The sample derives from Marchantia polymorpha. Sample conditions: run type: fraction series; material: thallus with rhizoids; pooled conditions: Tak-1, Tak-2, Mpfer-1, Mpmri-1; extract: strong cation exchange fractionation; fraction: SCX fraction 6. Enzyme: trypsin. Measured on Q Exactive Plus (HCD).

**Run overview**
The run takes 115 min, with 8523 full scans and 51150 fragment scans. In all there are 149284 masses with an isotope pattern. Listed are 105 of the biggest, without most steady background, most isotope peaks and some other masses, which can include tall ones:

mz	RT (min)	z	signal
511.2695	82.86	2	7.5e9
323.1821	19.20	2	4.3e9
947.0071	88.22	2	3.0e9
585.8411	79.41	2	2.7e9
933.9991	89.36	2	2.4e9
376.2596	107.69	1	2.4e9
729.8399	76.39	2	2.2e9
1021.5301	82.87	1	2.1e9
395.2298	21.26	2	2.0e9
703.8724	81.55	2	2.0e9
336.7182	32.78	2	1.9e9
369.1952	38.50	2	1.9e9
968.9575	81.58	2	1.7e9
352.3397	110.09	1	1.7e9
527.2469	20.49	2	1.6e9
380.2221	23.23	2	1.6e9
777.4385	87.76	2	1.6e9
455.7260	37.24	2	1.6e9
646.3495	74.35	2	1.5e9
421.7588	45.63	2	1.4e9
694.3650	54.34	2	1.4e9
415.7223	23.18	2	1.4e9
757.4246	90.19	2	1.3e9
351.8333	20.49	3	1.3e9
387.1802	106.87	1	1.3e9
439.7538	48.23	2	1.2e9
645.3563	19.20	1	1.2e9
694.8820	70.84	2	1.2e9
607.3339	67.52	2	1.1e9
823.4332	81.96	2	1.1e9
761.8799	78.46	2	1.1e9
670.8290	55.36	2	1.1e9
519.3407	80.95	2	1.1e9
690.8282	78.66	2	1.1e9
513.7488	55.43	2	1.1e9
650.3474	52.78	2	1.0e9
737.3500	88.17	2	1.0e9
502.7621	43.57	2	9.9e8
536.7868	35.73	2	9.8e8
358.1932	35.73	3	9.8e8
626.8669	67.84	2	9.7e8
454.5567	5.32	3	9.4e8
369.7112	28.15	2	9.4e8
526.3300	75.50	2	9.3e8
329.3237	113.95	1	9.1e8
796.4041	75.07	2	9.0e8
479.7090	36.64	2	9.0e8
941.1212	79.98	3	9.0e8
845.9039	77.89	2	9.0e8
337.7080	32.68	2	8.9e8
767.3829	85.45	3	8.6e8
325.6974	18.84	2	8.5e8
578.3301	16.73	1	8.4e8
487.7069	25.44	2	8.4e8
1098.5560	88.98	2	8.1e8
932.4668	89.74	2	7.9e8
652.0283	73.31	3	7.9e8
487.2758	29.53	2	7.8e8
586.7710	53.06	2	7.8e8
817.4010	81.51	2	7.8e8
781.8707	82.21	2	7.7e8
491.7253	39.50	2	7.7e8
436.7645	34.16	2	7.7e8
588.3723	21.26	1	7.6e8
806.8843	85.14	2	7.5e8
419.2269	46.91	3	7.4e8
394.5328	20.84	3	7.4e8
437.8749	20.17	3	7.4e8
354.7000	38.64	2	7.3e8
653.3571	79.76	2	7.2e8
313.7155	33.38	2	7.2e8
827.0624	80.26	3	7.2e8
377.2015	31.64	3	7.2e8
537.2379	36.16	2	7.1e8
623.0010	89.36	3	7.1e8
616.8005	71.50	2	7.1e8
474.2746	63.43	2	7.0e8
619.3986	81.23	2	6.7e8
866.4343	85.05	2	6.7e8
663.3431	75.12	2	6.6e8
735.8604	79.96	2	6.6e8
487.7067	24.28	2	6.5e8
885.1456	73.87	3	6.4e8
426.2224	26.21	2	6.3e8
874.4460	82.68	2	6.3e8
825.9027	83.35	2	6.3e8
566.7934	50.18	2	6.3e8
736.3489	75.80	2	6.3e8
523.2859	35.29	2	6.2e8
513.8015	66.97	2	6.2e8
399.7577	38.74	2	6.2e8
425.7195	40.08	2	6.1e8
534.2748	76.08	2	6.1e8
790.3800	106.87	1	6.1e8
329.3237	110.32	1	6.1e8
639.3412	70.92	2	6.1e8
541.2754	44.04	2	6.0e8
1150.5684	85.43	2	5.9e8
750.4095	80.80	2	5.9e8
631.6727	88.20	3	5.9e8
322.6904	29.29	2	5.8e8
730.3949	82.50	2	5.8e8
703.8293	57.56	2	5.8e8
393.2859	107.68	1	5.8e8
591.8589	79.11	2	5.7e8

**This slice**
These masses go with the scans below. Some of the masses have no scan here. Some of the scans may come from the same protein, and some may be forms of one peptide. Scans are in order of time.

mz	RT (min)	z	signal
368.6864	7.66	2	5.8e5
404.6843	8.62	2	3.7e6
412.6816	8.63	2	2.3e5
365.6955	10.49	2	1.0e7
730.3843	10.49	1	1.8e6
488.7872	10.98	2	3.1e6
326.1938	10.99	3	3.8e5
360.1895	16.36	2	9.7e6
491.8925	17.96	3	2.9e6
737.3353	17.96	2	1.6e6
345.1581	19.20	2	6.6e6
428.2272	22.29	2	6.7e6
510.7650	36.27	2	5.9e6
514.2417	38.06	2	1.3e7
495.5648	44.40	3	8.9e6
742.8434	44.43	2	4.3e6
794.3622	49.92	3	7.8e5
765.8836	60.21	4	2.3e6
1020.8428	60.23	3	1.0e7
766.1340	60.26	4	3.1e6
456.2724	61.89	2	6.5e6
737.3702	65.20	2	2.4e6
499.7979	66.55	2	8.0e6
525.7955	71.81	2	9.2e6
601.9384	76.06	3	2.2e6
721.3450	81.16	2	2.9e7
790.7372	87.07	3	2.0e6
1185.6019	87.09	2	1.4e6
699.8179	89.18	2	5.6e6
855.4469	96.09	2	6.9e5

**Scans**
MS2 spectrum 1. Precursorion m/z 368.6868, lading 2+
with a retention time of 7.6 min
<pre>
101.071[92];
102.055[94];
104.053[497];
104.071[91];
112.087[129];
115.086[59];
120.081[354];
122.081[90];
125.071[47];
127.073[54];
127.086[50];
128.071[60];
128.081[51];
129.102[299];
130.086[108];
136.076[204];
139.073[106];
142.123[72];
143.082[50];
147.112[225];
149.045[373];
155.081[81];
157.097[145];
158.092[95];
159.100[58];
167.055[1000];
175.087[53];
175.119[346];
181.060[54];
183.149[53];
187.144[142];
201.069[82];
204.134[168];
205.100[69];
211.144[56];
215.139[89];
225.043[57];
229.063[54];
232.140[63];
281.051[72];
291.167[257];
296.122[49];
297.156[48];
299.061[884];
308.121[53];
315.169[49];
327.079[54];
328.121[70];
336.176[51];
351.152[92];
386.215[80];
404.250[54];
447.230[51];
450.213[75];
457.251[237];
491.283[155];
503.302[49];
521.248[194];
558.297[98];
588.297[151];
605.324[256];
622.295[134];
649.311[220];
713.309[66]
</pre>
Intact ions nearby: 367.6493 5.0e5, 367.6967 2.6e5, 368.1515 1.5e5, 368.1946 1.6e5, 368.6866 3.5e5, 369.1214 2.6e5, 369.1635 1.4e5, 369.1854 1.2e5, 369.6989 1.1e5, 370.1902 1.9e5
Assignment: MNSISGK, 0.99
Explained peaks: 104.053 M immonium | 129.102 y1-H2O | 130.086 y1-NH3 | 147.112 y1 | 204.134 y2 | 229.063 b2-NH3 | 291.167 y3 | 297.156 internal NSI-H2O | 315.169 internal NSI | 404.250 y4 | 491.283 y5 | 588.297 y6-NH3 | 605.324 y6

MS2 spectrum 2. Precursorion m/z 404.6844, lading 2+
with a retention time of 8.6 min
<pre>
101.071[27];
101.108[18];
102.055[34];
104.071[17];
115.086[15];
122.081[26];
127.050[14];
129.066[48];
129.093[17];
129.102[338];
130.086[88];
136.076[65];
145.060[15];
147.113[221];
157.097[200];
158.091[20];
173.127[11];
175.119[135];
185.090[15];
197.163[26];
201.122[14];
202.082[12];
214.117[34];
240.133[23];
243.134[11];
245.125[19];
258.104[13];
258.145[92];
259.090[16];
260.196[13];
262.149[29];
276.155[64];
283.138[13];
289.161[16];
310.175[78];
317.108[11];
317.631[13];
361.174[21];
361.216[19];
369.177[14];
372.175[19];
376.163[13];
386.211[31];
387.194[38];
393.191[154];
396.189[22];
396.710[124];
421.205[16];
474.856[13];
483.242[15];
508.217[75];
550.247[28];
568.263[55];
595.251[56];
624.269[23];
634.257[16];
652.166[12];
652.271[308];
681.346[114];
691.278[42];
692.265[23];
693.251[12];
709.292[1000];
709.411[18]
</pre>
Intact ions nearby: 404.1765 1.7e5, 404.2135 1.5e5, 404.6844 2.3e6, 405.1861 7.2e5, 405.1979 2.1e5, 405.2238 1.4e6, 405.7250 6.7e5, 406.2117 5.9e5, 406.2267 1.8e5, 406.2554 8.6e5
Assignment: VGGSDMSR, 0.99
Explained peaks: 127.050 internal GS-H2O | 129.102 a2 | 145.060 internal GS | 157.097 b2 | 158.091 y1-NH3 | 175.119 y1 | 202.082 internal GGS | 214.117 b3 | 245.125 y2-NH3 | 262.149 y2 | 283.138 b4-H2O | 317.108 internal GGSD | 317.631 y6-H2O(2+) | 376.163 y3-NH3 | 393.191 y3 | 508.217 y4 | 595.251 y5 | 652.271 y6 | 691.278 y7-H2O | 692.265 y7-NH3 | 709.292 y7

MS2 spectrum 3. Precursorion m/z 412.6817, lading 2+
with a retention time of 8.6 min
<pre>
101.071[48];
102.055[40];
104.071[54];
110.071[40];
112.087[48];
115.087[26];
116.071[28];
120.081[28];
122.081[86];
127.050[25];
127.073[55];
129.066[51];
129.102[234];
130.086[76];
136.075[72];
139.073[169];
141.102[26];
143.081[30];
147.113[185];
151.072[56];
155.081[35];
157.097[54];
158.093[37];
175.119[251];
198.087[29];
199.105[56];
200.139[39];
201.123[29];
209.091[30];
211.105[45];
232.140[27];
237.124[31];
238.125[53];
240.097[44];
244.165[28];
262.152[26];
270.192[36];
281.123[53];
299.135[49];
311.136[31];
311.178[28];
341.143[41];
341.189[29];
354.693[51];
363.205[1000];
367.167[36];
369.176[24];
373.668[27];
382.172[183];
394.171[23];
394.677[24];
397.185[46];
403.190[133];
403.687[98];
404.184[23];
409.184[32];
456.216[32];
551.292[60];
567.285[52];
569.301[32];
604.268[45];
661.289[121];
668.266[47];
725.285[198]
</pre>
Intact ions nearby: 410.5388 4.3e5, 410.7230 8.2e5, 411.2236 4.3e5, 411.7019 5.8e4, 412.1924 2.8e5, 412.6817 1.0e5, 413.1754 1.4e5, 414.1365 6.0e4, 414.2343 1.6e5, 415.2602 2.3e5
Compared with scan 2, the neutral mass is about 15.99 Da heavier. Recurring here: that scan's b2, y1 and y2. Moved by the same mass: that scan's y3 to 409.184, y6 to 668.266, y7 to 725.285.
Assignment: VGGSDM(+15.99)SR, 0.98
Explained peaks: 112.087 R-NH3 immonium | 129.102 a2 | 157.097 b2 | 158.093 y1-NH3 | 175.119 y1 | 262.152 y2 | 409.184 y3 | 604.268 y6-CH4SO | 661.289 y7-CH4SO | 668.266 y6 | 725.285 y7

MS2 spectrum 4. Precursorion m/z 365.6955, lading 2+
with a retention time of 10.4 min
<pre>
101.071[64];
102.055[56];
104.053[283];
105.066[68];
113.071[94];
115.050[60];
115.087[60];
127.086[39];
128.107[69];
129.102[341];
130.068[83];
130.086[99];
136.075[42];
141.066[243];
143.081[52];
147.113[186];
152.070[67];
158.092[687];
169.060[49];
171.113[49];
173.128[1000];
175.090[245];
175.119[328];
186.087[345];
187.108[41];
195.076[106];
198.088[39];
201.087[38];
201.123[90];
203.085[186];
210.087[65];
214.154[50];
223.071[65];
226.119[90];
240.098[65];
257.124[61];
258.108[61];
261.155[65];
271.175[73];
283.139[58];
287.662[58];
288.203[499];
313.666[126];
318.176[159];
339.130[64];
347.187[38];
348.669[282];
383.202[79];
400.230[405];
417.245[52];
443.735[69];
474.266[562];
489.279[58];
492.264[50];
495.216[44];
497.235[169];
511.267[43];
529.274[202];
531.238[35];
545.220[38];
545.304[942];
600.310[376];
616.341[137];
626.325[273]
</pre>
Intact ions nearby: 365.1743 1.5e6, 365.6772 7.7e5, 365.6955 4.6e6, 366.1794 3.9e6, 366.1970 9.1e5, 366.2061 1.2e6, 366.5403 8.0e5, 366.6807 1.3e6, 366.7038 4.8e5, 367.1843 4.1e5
Assignment: NAAGELR, 0.99
Explained peaks: 102.055 E immonium | 158.092 a2 | 169.060 b2-NH3 | 175.119 y1 | 186.087 b2 | 240.098 b3-NH3 | 257.124 b3 | 258.108 internal AGE | 271.175 y2-NH3 | 288.203 y2 | 417.245 y3 | 474.266 y4 | 545.304 y5 | 616.341 y6

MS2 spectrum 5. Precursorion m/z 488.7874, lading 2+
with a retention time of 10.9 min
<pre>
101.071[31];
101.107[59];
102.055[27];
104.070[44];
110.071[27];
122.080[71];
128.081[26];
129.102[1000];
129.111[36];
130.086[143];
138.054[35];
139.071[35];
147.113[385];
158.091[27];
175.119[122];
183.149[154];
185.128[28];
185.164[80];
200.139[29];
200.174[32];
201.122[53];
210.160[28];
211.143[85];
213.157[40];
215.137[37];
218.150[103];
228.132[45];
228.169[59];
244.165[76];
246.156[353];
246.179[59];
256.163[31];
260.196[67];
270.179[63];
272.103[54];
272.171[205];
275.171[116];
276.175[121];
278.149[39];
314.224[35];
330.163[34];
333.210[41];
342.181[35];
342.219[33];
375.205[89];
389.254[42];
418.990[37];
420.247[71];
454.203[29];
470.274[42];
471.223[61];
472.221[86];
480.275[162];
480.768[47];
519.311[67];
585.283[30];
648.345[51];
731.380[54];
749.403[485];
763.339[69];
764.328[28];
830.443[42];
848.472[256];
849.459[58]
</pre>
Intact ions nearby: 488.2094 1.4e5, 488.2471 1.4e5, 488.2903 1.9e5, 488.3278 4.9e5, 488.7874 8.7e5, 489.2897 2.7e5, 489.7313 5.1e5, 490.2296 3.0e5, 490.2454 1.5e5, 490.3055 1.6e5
Assignment: KVTEVSSVK, 0.99
Explained peaks: 101.107 a1 | 102.055 E immonium | 129.102 y1-H2O | 130.086 y1-NH3 | 147.113 y1 | 200.174 a2 | 210.160 b2-H2O | 211.143 b2-NH3 | 228.169 b2 | 246.179 y2 | 330.163 internal VTE | 333.210 y3 | 375.205 y7(2+) | 420.247 y4 | 480.275 precursor-NH3(2+) | 519.311 y5 | 648.345 y6 | 731.380 b7 | 749.403 y7 | 848.472 y8

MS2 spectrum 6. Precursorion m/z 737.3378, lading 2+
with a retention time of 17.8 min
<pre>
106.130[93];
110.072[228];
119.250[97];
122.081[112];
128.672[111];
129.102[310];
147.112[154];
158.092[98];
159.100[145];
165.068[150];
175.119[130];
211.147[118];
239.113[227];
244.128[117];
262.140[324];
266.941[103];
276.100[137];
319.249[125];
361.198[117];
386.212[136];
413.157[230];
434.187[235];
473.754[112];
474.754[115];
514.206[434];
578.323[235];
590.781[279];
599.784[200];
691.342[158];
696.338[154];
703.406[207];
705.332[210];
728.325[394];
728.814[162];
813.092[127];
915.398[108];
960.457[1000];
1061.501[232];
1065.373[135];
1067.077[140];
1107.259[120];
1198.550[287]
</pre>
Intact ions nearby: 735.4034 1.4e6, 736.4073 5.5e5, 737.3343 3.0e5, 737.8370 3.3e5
Assignment: M(+15.99)QHTPLSTQGDDK, 0.99
Explained peaks: 110.072 H immonium | 129.102 y1-H2O | 147.112 y1 | 239.113 internal HT | 244.128 y2-H2O | 262.140 y2 | 276.100 b2 | 413.157 b3 | 434.187 y4 | 514.206 b4 | 590.781 y11-H2O(2+) | 599.784 y11(2+) | 705.332 precursor-CH4SO(2+) | 728.325 precursor-H2O(2+) | 728.814 precursor-NH3(2+) | 960.457 y9 | 1061.501 y10 | 1198.550 y11

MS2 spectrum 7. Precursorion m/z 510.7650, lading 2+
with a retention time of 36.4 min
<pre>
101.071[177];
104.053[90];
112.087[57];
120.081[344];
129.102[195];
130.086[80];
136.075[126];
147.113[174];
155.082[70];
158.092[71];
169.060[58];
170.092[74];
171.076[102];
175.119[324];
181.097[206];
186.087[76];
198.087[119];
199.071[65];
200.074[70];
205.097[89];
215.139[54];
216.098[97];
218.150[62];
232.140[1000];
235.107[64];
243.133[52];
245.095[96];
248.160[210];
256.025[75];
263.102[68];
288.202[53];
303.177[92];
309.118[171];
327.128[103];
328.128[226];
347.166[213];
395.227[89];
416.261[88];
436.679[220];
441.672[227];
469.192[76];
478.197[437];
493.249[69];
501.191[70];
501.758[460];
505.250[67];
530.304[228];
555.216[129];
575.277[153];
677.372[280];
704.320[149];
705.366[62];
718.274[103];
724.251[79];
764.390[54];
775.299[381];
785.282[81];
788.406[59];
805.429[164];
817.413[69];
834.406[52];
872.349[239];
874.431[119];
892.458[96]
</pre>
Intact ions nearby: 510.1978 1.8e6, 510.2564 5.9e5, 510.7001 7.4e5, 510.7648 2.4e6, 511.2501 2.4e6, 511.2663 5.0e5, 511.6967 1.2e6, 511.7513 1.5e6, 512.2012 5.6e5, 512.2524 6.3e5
Assignment: QSQFNLQR, 0.99
Explained peaks: 101.071 a1 | 112.087 R-NH3 immonium | 120.081 F immonium | 158.092 y1-NH3 | 175.119 y1 | 198.087 b2-H2O | 199.071 b2-NH3 | 216.098 b2 | 303.177 y2 | 327.128 b3-NH3 | 416.261 y3 | 501.758 precursor-H2O(2+) | 530.304 y4 | 677.372 y5 | 788.406 y6-NH3 | 805.429 y6 | 892.458 y7

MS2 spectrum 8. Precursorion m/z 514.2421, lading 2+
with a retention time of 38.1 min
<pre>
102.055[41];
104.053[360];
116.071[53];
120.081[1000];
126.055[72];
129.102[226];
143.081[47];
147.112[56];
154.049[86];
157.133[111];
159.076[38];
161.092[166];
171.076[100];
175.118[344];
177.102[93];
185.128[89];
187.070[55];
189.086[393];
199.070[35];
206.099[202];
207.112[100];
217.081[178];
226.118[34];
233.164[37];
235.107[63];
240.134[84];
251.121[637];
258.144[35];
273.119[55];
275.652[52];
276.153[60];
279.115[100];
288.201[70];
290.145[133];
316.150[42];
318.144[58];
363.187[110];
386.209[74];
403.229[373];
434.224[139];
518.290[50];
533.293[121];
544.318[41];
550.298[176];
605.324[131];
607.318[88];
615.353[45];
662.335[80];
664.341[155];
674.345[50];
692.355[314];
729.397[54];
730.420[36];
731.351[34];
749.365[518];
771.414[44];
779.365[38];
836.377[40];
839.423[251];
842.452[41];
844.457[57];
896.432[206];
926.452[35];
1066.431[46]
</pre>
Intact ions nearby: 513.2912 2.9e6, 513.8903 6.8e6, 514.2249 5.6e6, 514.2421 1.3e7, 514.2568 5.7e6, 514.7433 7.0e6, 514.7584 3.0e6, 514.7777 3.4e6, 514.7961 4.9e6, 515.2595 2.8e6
Assignment: MFSEVASEK, 0.99
Explained peaks: 102.055 E immonium | 104.053 M immonium | 120.081 F immonium | 129.102 y1-H2O | 147.112 y1 | 251.121 a2 | 258.144 y2-H2O | 276.153 y2 | 279.115 b2 | 316.150 internal SEV | 363.187 y3 | 434.224 y4 | 533.293 y5 | 662.335 y6 | 731.351 y7-H2O | 749.365 y7 | 896.432 y8
Probable second peptide in the scan: SEEKDDGDGGFLDR, 3+, precursor 513.89. Ions: 175.118 y1 | 217.081 b2 | 290.145 y2 | 403.229 y3 | 550.298 y4 | 607.318 y5 | 664.341 y6 | 779.365 y7

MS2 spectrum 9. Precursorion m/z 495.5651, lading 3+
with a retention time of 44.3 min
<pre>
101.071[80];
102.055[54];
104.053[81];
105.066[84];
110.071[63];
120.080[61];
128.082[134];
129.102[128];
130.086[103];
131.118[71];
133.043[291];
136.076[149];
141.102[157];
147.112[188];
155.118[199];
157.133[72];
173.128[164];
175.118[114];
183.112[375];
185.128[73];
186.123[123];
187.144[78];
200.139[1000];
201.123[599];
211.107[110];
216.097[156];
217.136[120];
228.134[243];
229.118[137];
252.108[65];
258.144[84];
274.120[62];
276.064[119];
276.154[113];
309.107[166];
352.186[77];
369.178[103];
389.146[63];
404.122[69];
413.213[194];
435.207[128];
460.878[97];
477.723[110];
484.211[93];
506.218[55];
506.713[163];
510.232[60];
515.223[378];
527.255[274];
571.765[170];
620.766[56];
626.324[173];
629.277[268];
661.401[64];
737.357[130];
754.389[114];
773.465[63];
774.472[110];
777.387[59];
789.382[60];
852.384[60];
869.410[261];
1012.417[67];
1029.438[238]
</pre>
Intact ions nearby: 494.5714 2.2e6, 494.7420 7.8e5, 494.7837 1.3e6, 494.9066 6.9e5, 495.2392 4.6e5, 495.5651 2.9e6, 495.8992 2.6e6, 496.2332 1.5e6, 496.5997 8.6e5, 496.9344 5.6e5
Assignment: NLDLC(+57.02)DQVNHEK, 0.99
Explained peaks: 101.071 Q immonium | 102.055 E immonium | 110.071 H immonium | 129.102 y1-H2O | 130.086 y1-NH3 | 133.043 C(cam) immonium | 147.112 y1 | 200.139 a2 | 201.123 internal LD-CO | 211.107 b2-NH3 | 228.134 b2 | 229.118 internal LD | 252.108 internal NH | 258.144 y2-H2O | 274.120 internal LC(+57.02) | 276.064 internal C(+57.02)D | 276.154 y2 | 369.178 y6-NH3(2+) | 389.146 internal DLC(+57.02) | 404.122 internal C(+57.02)DQ | 413.213 y3 | 435.207 y7(2+) | 506.218 y8-H2O(2+) | 506.713 y8-NH3(2+) | 510.232 y4-NH3 | 515.223 y8(2+) | 527.255 y4 | 571.765 y9(2+) | 620.766 y10-NH3(2+) | 626.324 y5 | 629.277 y10(2+) | 737.357 y6-NH3 | 754.389 y6 | 852.384 y7-NH3 | 869.410 y7 | 1012.417 y8-NH3 | 1029.438 y8

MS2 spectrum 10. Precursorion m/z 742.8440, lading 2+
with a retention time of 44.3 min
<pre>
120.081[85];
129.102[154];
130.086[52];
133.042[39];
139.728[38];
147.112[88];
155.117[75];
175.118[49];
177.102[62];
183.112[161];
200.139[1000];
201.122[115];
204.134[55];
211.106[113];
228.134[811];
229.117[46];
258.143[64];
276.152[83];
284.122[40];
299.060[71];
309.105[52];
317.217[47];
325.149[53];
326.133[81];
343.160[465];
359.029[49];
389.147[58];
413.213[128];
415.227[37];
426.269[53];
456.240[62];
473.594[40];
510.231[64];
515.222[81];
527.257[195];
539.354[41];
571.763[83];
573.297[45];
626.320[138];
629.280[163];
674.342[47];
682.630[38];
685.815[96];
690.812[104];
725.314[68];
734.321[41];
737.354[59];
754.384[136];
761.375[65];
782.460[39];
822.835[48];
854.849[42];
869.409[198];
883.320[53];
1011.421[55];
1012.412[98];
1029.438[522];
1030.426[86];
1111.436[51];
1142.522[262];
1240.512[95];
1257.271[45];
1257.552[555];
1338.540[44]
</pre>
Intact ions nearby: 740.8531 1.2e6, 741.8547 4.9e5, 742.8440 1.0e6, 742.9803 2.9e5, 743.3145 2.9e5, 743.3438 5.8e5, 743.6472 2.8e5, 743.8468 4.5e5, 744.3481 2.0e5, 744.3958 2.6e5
Same neutral mass as scan 9, in a different charge state and at about the same time. Recurring here: that scan's y4, y5, y6, y7, y8, y8(2+), y9(2+) and y10(2+).
Assignment: NLDLC(+57.02)DQVNHEK, 0.99
Explained peaks: 129.102 y1-H2O | 130.086 y1-NH3 | 133.042 C(cam) immonium | 147.112 y1 | 200.139 a2 | 201.122 internal LD-CO | 211.106 b2-NH3 | 228.134 b2 | 229.117 internal LD | 258.143 y2-H2O | 276.152 y2 | 325.149 b3-H2O | 326.133 b3-NH3 | 343.160 b3 | 389.147 internal DLC(+57.02) | 413.213 y3 | 456.240 b4 | 510.231 y4-NH3 | 515.222 y8(2+) | 527.257 y4 | 571.763 y9(2+) | 626.320 y5 | 629.280 y10(2+) | 685.815 y11(2+) | 734.321 precursor-NH3(2+) | 737.354 y6-NH3 | 754.384 y6 | 869.409 y7 | 1011.421 y8-H2O | 1012.412 y8-NH3 | 1029.438 y8 | 1142.522 y9 | 1240.512 y10-NH3 | 1257.552 y10

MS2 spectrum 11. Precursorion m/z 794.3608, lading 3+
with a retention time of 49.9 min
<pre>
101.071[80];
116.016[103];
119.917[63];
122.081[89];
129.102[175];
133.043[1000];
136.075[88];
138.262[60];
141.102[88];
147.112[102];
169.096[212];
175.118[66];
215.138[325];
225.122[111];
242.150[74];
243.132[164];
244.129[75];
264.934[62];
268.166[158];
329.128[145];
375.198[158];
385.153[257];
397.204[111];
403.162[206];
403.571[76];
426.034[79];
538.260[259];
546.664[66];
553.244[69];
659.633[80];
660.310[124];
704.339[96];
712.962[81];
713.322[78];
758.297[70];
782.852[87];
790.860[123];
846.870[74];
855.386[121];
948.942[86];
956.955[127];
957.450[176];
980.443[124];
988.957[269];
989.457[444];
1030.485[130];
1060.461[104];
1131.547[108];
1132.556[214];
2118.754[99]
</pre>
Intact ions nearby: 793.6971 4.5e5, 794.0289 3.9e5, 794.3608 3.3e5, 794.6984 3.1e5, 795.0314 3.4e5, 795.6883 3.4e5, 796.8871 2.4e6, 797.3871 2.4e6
Assignment: ELC(+57.02)PAVESTM(+15.99)NTGQGHIYNNK with an M+2 precursor, 0.90
Explained peaks: 101.071 Q immonium | 129.102 y1-H2O | 133.043 C(cam) immonium | 136.075 Y immonium | 147.112 y1 | 215.138 a2 | 225.122 b2-H2O | 243.132 b2 | 244.129 y2-NH3 | 268.166 internal PAV | 329.128 internal C(+57.02)PA | 375.198 y3 | 385.153 b3-H2O | 397.204 internal PAVE | 403.162 b3 | 538.260 y4 | 553.244 b5-H2O | 790.860 y14(2+) | 846.870 y15-NH3(2+) | 855.386 y15(2+) | 956.955 y18-CH4SO(2+) | 957.450 y18-CH4SO(2+) M+1 | 980.443 y18-NH3(2+) | 988.957 y18(2+) | 989.457 y18(2+) M+1 | 1060.461 y19-NH3(2+) | 1131.547 y10 | 1132.556 y10 M+1

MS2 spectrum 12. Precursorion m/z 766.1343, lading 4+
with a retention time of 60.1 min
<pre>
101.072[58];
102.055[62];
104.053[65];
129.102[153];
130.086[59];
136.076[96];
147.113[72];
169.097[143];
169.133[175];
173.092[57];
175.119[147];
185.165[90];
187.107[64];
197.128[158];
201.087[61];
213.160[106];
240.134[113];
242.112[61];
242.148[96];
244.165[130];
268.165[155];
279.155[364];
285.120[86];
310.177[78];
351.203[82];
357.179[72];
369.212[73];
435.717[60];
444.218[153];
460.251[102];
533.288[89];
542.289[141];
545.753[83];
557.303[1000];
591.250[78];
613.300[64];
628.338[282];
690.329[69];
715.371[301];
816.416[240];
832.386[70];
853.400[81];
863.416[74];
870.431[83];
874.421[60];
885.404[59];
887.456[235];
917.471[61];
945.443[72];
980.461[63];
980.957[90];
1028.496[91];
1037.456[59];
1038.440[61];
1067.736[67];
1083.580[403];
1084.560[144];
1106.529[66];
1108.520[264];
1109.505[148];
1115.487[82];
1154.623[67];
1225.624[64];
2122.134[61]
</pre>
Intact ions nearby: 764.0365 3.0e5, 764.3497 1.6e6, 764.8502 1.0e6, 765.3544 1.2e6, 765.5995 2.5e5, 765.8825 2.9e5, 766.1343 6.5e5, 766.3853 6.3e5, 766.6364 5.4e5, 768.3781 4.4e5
Assignment: VLDKYDESSAPAATNTTAAAPVATSAPPSTR with an M+1 precursor, 0.90
Explained peaks: 102.055 E immonium | 136.076 Y immonium | 169.097 internal AP | 169.133 internal PV-CO | 173.092 internal AT | 175.119 y1 | 185.165 a2 | 197.128 internal PV | 213.160 b2 | 240.134 internal APA | 268.165 internal APV | 279.155 y5(2+) | 310.177 b5(2+) | 357.179 internal TSAP | 369.212 internal PVAT | 435.717 y9-NH3(2+) | 460.251 y4 | 533.288 y11-H2O(2+) | 542.289 y11(2+) | 545.753 b10-H2O(2+) | 557.303 y5 | 628.338 y6 | 715.371 y7 | 816.416 y8 | 832.386 b16(2+) | 863.416 b7 | 870.431 y9-NH3 | 887.456 y9 | 945.443 b19-NH3(2+) | 980.461 b20-H2O(2+) | 980.957 b20-NH3(2+) | 1083.580 y11 | 1108.520 b10 | 1154.623 y12

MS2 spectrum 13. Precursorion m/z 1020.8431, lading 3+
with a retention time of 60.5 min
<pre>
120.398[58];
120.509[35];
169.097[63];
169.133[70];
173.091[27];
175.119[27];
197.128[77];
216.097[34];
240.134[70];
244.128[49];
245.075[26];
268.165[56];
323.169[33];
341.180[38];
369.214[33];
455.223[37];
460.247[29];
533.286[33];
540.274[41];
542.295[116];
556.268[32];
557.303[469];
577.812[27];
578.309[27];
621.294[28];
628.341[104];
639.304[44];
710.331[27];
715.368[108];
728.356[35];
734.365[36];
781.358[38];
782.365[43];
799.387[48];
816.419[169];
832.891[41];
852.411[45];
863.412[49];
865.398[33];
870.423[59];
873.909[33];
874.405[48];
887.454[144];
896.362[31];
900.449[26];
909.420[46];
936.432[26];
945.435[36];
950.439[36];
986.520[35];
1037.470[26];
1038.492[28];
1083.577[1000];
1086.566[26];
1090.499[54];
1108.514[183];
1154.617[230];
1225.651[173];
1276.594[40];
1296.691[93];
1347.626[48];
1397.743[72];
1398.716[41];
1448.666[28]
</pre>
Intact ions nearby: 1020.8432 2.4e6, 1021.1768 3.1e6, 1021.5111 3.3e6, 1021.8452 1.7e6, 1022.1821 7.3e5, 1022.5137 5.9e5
Assignment: VLDKYDESSAPAATNTTAAAPVATSAPPSTR, 0.99
Explained peaks: 169.097 internal AP | 169.133 internal PV-CO | 173.091 internal AT | 175.119 y1 | 197.128 internal PV | 216.097 internal TN | 240.134 internal APA | 244.128 internal DK | 245.075 internal DE | 268.165 internal APV | 341.180 internal PAAT | 369.214 internal PVAT | 455.223 internal PAATN | 460.247 y4 | 533.286 y11-H2O(2+) | 540.274 y5-NH3 | 542.295 y11(2+) | 556.268 internal PAATNT | 557.303 y5 | 577.812 y12(2+) | 578.309 y12(2+) M+1 | 628.341 y6 | 715.368 y7 | 734.365 b6 | 799.387 y8-NH3 | 816.419 y8 | 863.412 b7 | 870.423 y9-NH3 | 873.909 b17-H2O(2+) | 874.405 b17-NH3(2+) | 887.454 y9 | 909.420 b18-H2O(2+) | 945.435 b19-NH3(2+) | 950.439 b8 | 986.520 y10 | 1037.470 b9 | 1083.577 y11 | 1090.499 b10-H2O | 1108.514 b10 | 1154.617 y12 | 1225.651 y13 | 1276.594 b12 | 1296.691 y14 | 1347.626 b13 | 1397.743 y15 | 1448.666 b14

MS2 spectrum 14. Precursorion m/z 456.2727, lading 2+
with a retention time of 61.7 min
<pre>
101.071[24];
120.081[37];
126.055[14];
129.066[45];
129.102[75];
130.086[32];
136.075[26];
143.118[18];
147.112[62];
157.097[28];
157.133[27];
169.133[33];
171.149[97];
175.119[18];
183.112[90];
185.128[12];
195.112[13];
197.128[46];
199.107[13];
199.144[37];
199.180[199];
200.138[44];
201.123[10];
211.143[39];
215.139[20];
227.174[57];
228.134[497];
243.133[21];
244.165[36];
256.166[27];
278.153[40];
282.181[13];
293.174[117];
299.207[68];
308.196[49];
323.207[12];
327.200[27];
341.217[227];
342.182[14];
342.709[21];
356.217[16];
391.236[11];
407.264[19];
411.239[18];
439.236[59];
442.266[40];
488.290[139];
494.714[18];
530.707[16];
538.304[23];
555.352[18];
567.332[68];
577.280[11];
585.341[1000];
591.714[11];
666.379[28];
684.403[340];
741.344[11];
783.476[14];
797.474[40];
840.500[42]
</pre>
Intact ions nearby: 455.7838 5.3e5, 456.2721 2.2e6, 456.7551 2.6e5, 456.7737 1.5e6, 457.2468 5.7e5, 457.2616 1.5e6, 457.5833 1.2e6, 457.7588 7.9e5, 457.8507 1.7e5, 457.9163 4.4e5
Assignment: AGVVPPLMK, 0.99
Explained peaks: 101.071 a2 | 129.066 b2 | 129.102 y1-H2O | 130.086 y1-NH3 | 147.112 y1 | 157.097 internal GV | 169.133 internal VP-CO | 171.149 internal VV-CO | 195.112 internal PP | 197.128 internal VP | 199.144 internal VV | 200.138 a3 | 211.143 internal PL | 228.134 b3 | 256.166 internal GVV | 278.153 y2 | 293.174 y5(2+) | 299.207 a4 | 308.196 internal PPL | 327.200 b4 | 342.182 internal PLM | 342.709 y6(2+) | 391.236 y3 | 407.264 internal VPPL | 439.236 internal PPLM | 488.290 y4 | 585.341 y5 | 684.403 y6 | 783.476 y7 | 840.500 y8

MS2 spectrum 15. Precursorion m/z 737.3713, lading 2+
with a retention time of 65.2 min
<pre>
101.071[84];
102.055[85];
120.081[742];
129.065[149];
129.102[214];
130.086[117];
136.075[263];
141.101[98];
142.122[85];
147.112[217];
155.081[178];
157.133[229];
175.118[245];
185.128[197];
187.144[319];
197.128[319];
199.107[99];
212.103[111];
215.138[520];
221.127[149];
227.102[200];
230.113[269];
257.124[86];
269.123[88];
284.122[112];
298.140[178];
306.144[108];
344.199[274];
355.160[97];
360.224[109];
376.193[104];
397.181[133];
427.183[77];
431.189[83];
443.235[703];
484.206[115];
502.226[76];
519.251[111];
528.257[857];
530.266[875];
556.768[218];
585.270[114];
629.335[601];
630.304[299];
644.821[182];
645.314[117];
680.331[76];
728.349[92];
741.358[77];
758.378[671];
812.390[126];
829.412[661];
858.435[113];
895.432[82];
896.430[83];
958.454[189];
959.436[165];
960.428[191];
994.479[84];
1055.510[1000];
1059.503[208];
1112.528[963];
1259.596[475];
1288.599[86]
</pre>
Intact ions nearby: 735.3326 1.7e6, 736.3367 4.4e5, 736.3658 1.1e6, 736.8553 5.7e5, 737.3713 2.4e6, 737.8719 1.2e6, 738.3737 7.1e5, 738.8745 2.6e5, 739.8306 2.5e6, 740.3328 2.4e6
Assignment: ITFGPEAEVSPGNR, 0.99
Explained peaks: 102.055 E immonium | 120.081 F immonium | 155.081 internal GP | 175.118 y1 | 187.144 a2 | 197.128 b2-H2O | 199.107 internal PE-CO | 215.138 b2 | 227.102 internal PE | 269.123 internal PGN | 284.122 internal GPE | 298.140 internal PEA | 306.144 internal TFG | 344.199 b3-H2O | 355.160 internal GPEA | 427.183 internal PEAE | 431.189 internal FGPE | 443.235 y4 | 519.251 y10-H2O(2+) | 528.257 y10(2+) | 530.266 y5 | 556.768 y11(2+) | 629.335 y6 | 630.304 y12(2+) | 758.378 y7 | 812.390 y8-NH3 | 829.412 y8 | 958.454 y9 | 1055.510 y10 | 1112.528 y11 | 1259.596 y12

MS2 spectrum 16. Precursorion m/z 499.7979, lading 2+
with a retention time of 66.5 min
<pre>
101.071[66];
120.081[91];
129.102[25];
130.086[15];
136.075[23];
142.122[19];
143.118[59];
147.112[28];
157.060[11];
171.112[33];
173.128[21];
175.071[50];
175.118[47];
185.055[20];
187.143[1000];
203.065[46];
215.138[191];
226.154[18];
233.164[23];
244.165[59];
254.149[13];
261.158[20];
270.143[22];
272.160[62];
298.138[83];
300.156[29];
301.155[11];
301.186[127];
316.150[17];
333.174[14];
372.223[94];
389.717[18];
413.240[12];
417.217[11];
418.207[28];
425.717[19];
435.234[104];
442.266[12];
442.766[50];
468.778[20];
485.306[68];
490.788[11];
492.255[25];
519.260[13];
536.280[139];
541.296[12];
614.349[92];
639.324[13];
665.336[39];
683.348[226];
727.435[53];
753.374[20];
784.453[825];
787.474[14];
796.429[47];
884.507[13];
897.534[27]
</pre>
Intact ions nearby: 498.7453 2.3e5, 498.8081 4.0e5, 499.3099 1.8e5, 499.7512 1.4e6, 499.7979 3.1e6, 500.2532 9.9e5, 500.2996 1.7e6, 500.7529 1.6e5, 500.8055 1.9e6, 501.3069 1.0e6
Assignment: TLGLEIAGPK, 0.99
Explained peaks: 129.102 y1-H2O | 130.086 y1-NH3 | 143.118 internal LG-CO | 147.112 y1 | 171.112 internal LG | 187.143 a2 | 215.138 b2 | 226.154 y2-H2O | 244.165 y2 | 254.149 b3-H2O | 272.160 b3 | 300.156 internal GLE | 301.186 y3 | 372.223 y4 | 413.240 internal LGLE | 485.306 y5 | 490.788 precursor-H2O(2+) | 614.349 y6 | 727.435 y7 | 784.453 y8 | 897.534 y9

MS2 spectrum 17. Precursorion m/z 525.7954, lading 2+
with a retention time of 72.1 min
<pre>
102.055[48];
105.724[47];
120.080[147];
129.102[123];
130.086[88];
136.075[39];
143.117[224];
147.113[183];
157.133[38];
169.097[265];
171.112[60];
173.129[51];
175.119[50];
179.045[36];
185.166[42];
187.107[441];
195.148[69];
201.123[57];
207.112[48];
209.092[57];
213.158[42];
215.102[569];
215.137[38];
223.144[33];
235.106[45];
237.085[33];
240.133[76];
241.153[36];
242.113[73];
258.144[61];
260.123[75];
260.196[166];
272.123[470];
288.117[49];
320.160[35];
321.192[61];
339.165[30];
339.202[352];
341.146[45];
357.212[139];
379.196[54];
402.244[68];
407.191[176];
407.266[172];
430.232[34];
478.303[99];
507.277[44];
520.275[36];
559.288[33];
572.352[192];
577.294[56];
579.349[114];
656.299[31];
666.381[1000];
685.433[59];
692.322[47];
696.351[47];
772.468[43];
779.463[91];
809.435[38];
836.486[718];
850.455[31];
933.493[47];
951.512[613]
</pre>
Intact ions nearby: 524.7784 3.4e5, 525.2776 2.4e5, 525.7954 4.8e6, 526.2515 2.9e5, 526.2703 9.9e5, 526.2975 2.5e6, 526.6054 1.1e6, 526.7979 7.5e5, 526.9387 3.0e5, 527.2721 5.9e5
Assignment: VDGISTAFIK, 0.99
Explained peaks: 120.080 F immonium | 129.102 y1-H2O | 130.086 y1-NH3 | 143.117 internal GI-CO | 147.113 y1 | 171.112 internal GI | 173.129 internal IS-CO | 187.107 a2 | 201.123 internal IS | 215.102 b2 | 240.133 internal GIS-H2O | 242.113 internal STA-H2O | 258.144 internal GIS | 260.123 internal STA | 260.196 y2 | 272.123 b3 | 320.160 internal TAF | 407.191 internal STAF | 407.266 y3 | 478.303 y4 | 579.349 y5 | 666.381 y6 | 779.463 y7 | 836.486 y8 | 933.493 y9-H2O | 951.512 y9

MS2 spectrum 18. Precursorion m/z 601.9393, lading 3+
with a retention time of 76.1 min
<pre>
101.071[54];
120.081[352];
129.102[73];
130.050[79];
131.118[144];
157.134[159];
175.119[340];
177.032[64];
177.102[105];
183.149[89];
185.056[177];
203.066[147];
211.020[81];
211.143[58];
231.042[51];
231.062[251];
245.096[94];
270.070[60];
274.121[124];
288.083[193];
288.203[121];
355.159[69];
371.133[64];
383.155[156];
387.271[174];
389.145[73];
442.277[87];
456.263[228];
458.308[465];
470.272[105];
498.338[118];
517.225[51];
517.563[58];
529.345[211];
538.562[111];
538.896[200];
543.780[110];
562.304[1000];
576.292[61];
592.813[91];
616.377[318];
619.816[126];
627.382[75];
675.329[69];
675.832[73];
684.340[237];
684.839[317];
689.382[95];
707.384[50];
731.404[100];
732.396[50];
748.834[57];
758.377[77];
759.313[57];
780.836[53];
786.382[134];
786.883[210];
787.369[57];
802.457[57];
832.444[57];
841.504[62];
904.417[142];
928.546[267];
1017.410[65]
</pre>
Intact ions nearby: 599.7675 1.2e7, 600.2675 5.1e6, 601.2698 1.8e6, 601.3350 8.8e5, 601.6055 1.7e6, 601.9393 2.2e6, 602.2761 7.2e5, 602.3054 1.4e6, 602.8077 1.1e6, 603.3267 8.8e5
Assignment: DDGFEDPDVWRPPTR with an M+2 precursor, 0.90
Explained peaks: 120.081 F immonium | 175.119 y1 | 203.066 a2 | 231.062 b2 | 270.070 b3-H2O | 288.083 b3 | 456.263 y7(2+) | 470.272 y4 | 562.304 y9(2+) | 619.816 y10(2+) | 675.329 y11-H2O(2+) | 675.832 y11-H2O(2+) M+1 | 684.340 y11(2+) | 684.839 y11(2+) M+1 | 786.382 y13(2+) | 786.883 y13(2+) M+1

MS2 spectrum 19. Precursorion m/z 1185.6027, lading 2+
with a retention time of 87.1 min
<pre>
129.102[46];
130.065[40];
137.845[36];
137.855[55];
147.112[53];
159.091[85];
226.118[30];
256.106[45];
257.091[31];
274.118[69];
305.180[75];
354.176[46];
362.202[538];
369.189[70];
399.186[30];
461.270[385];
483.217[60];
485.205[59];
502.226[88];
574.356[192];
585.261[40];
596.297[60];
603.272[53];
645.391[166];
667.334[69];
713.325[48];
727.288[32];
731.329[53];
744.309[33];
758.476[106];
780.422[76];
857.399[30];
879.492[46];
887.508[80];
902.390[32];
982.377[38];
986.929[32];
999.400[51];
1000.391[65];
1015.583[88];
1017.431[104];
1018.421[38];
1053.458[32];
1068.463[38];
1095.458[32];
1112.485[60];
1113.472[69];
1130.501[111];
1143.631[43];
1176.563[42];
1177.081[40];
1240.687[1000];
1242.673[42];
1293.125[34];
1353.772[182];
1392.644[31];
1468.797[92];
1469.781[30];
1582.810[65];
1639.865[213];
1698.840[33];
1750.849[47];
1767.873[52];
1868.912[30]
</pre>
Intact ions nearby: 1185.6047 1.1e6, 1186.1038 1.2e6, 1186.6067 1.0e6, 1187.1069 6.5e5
Assignment: WSLDTQGNDLPQQELAIVGGTK, 0.99
Explained peaks: 129.102 y1-H2O | 147.112 y1 | 159.091 W immonium | 226.118 internal PQ | 256.106 b2-H2O | 274.118 b2 | 305.180 y3 | 354.176 internal PQQ | 362.202 y4 | 369.189 b3-H2O | 461.270 y5 | 483.217 internal PQQE | 502.226 b4 | 574.356 y6 | 585.261 b5-H2O | 603.272 b5 | 645.391 y7 | 667.334 internal PQQELA | 713.325 b6-H2O | 731.329 b6 | 758.476 y8 | 887.508 y9 | 902.390 b8 | 999.400 b9-H2O | 1000.391 b9-NH3 | 1015.583 y10 | 1017.431 b9 | 1112.485 b10-H2O | 1113.472 b10-NH3 | 1130.501 b10 | 1143.631 y11 | 1177.081 precursor-NH3(2+) | 1240.687 y12 | 1353.772 y13 | 1468.797 y14 | 1639.865 y16

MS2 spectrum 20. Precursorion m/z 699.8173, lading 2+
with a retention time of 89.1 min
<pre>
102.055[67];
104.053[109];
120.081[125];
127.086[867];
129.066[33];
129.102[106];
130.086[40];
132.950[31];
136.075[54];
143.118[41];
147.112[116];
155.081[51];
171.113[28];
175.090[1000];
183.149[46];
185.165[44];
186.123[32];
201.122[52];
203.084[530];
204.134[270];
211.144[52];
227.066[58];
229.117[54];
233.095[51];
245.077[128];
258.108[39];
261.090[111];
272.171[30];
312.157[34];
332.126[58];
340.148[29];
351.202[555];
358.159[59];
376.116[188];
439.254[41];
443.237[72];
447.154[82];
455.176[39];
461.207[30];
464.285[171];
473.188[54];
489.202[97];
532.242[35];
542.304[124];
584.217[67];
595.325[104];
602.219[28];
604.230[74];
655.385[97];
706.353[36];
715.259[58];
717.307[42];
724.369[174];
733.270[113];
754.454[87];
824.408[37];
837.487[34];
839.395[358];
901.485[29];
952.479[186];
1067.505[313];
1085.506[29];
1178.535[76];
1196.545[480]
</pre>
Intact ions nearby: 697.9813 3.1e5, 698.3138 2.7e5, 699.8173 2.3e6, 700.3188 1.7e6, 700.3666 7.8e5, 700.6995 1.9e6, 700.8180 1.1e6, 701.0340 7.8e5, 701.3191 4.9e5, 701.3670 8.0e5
Assignment: AMEDLDEMIFGK, 0.99
Explained peaks: 102.055 E immonium | 104.053 M immonium | 120.081 F immonium | 129.102 y1-H2O | 130.086 y1-NH3 | 147.112 y1 | 175.090 a2 | 186.123 y2-H2O | 201.122 internal DL-CO | 203.084 b2 | 204.134 y2 | 227.066 internal ED-H2O | 229.117 internal DL | 233.095 internal ME-CO | 245.077 internal ED | 261.090 internal ME | 332.126 b3 | 340.148 internal EDL-H2O | 351.202 y3 | 358.159 internal EDL | 376.116 internal MED | 447.154 b4 | 464.285 y4 | 473.188 internal EDLD | 489.202 internal MEDL | 595.325 y5 | 706.353 y6-H2O | 724.369 y6 | 839.395 y7 | 952.479 y8 | 1067.505 y9 | 1178.535 y10-H2O | 1196.545 y10

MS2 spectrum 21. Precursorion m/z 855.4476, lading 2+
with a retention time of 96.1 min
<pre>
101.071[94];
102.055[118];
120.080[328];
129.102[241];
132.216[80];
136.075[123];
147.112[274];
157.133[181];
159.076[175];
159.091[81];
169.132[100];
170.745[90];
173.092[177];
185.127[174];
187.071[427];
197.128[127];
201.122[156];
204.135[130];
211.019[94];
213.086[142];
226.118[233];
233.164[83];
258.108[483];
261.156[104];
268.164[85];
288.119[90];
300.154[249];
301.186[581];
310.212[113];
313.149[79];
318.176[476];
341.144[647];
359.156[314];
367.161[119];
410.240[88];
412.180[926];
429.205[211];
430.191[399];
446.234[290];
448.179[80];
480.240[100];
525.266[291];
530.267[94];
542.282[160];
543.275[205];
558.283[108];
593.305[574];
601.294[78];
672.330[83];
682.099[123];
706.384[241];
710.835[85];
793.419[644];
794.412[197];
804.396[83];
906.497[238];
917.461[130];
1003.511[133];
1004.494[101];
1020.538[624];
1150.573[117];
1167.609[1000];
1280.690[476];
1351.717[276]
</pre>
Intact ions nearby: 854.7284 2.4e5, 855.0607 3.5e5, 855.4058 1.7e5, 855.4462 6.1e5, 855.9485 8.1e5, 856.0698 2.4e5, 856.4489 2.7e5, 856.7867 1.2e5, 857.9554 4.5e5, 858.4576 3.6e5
Assignment: DAATALFNLSIFQGNK, 0.99
Explained peaks: 101.071 Q immonium | 120.080 F immonium | 129.102 y1-H2O | 147.112 y1 | 157.133 internal AL-CO | 159.076 a2 | 173.092 internal AT | 185.127 internal AL | 187.071 b2 | 201.122 internal LS | 258.108 b3 | 261.156 y2 | 318.176 y3 | 341.144 b4-H2O | 359.156 b4 | 412.180 b5-H2O | 429.205 y4-NH3 | 430.191 b5 | 446.234 y4 | 525.266 b6-H2O | 543.275 b6 | 593.305 y5 | 672.330 b7-H2O | 706.384 y6 | 793.419 y7 | 804.396 b8 | 906.497 y8 | 917.461 b9 | 1003.511 y9-NH3 | 1004.494 b10 | 1020.538 y9 | 1150.573 y10-NH3 | 1167.609 y10 | 1280.690 y11 | 1351.717 y12

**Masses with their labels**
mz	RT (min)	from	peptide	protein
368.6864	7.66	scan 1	MNSISGK	VHS domain-containing protein (A0A176W539)
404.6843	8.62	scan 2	VGGSDMSR	VHS domain-containing protein (A0A176W539)
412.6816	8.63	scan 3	VGGSDM(+15.99)SR	VHS domain-containing protein (A0A176W539)
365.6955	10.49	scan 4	NAAGELR	RING-type E3 ubiquitin transferase (A0A176VB93)
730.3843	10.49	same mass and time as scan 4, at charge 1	NAAGELR	RING-type E3 ubiquitin transferase (A0A176VB93)
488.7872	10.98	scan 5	KVTEVSSVK	Dirigent protein (A0A176W8P4)
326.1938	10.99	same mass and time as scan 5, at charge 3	KVTEVSSVK	Dirigent protein (A0A176W8P4)
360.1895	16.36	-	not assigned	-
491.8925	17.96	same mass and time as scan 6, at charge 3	M(+15.99)QHTPLSTQGDDK	VHS domain-containing protein (A0A176W539)
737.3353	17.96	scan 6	M(+15.99)QHTPLSTQGDDK	VHS domain-containing protein (A0A176W539)
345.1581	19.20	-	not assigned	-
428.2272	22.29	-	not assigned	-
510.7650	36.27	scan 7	QSQFNLQR	VHS domain-containing protein (A0A176W539)
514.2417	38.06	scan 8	MFSEVASEK	VHS domain-containing protein (A0A176W539)
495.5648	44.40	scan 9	NLDLC(+57.02)DQVNHEK	VHS domain-containing protein (A0A176W539)
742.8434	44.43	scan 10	NLDLC(+57.02)DQVNHEK	VHS domain-containing protein (A0A176W539)
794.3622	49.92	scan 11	ELC(+57.02)PAVESTM(+15.99)NTGQGHIYNNK with an M+2 precursor	Dirigent protein (A0A176W8P4)
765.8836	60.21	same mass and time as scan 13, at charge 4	VLDKYDESSAPAATNTTAAAPVATSAPPSTR	VHS domain-containing protein (A0A176W539)
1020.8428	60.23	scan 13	VLDKYDESSAPAATNTTAAAPVATSAPPSTR	VHS domain-containing protein (A0A176W539)
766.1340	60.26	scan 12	VLDKYDESSAPAATNTTAAAPVATSAPPSTR with an M+1 precursor	VHS domain-containing protein (A0A176W539)
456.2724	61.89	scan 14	AGVVPPLMK	RING-type E3 ubiquitin transferase (A0A176VB93)
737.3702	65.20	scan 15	ITFGPEAEVSPGNR	MYND-type domain-containing protein (A0A176VUD4)
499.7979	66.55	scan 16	TLGLEIAGPK	MYND-type domain-containing protein (A0A176VUD4)
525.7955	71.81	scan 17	VDGISTAFIK	MYND-type domain-containing protein (A0A176VUD4)
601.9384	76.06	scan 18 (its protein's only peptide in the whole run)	DDGFEDPDVWRPPTR with an M+2 precursor	KATNA1 (rests on one peptide)
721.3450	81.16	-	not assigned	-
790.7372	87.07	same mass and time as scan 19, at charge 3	WSLDTQGNDLPQQELAIVGGTK	Dirigent protein (A0A176W8P4)
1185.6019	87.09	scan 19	WSLDTQGNDLPQQELAIVGGTK	Dirigent protein (A0A176W8P4)
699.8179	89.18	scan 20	AMEDLDEMIFGK	VHS domain-containing protein (A0A176W539)
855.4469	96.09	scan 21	DAATALFNLSIFQGNK	RING-type E3 ubiquitin transferase (A0A176VB93)

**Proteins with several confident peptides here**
- Scans 1, 2, 3, 6, 7, 8, 9, 10, 12, 13 and 20: 8 peptides of VHS domain-containing protein (AXG93_638s1330, A0A176W539). These scans cover residues 224-231, 237-243, 274-285, 324-332, 485-492, 517-547 and 584-608 of its 614 residues.
- Scans 4, 14 and 21: 3 peptides of RING-type E3 ubiquitin transferase (AXG93_3352s1000, A0A176VB93). These scans cover residues 388-394, 512-527 and 533-541 of its 656 residues.
- Scans 5, 11 and 19: 3 peptides of Dirigent protein (AXG93_4831s1510, A0A176W8P4). These scans cover residues 52-72, 98-106 and 118-139 of its 177 residues.
- Scans 15, 16 and 17: 3 peptides of MYND-type domain-containing protein (AXG93_4776s1400, A0A176VUD4). These scans cover residues 33-42, 130-143 and 148-157 of its 619 residues.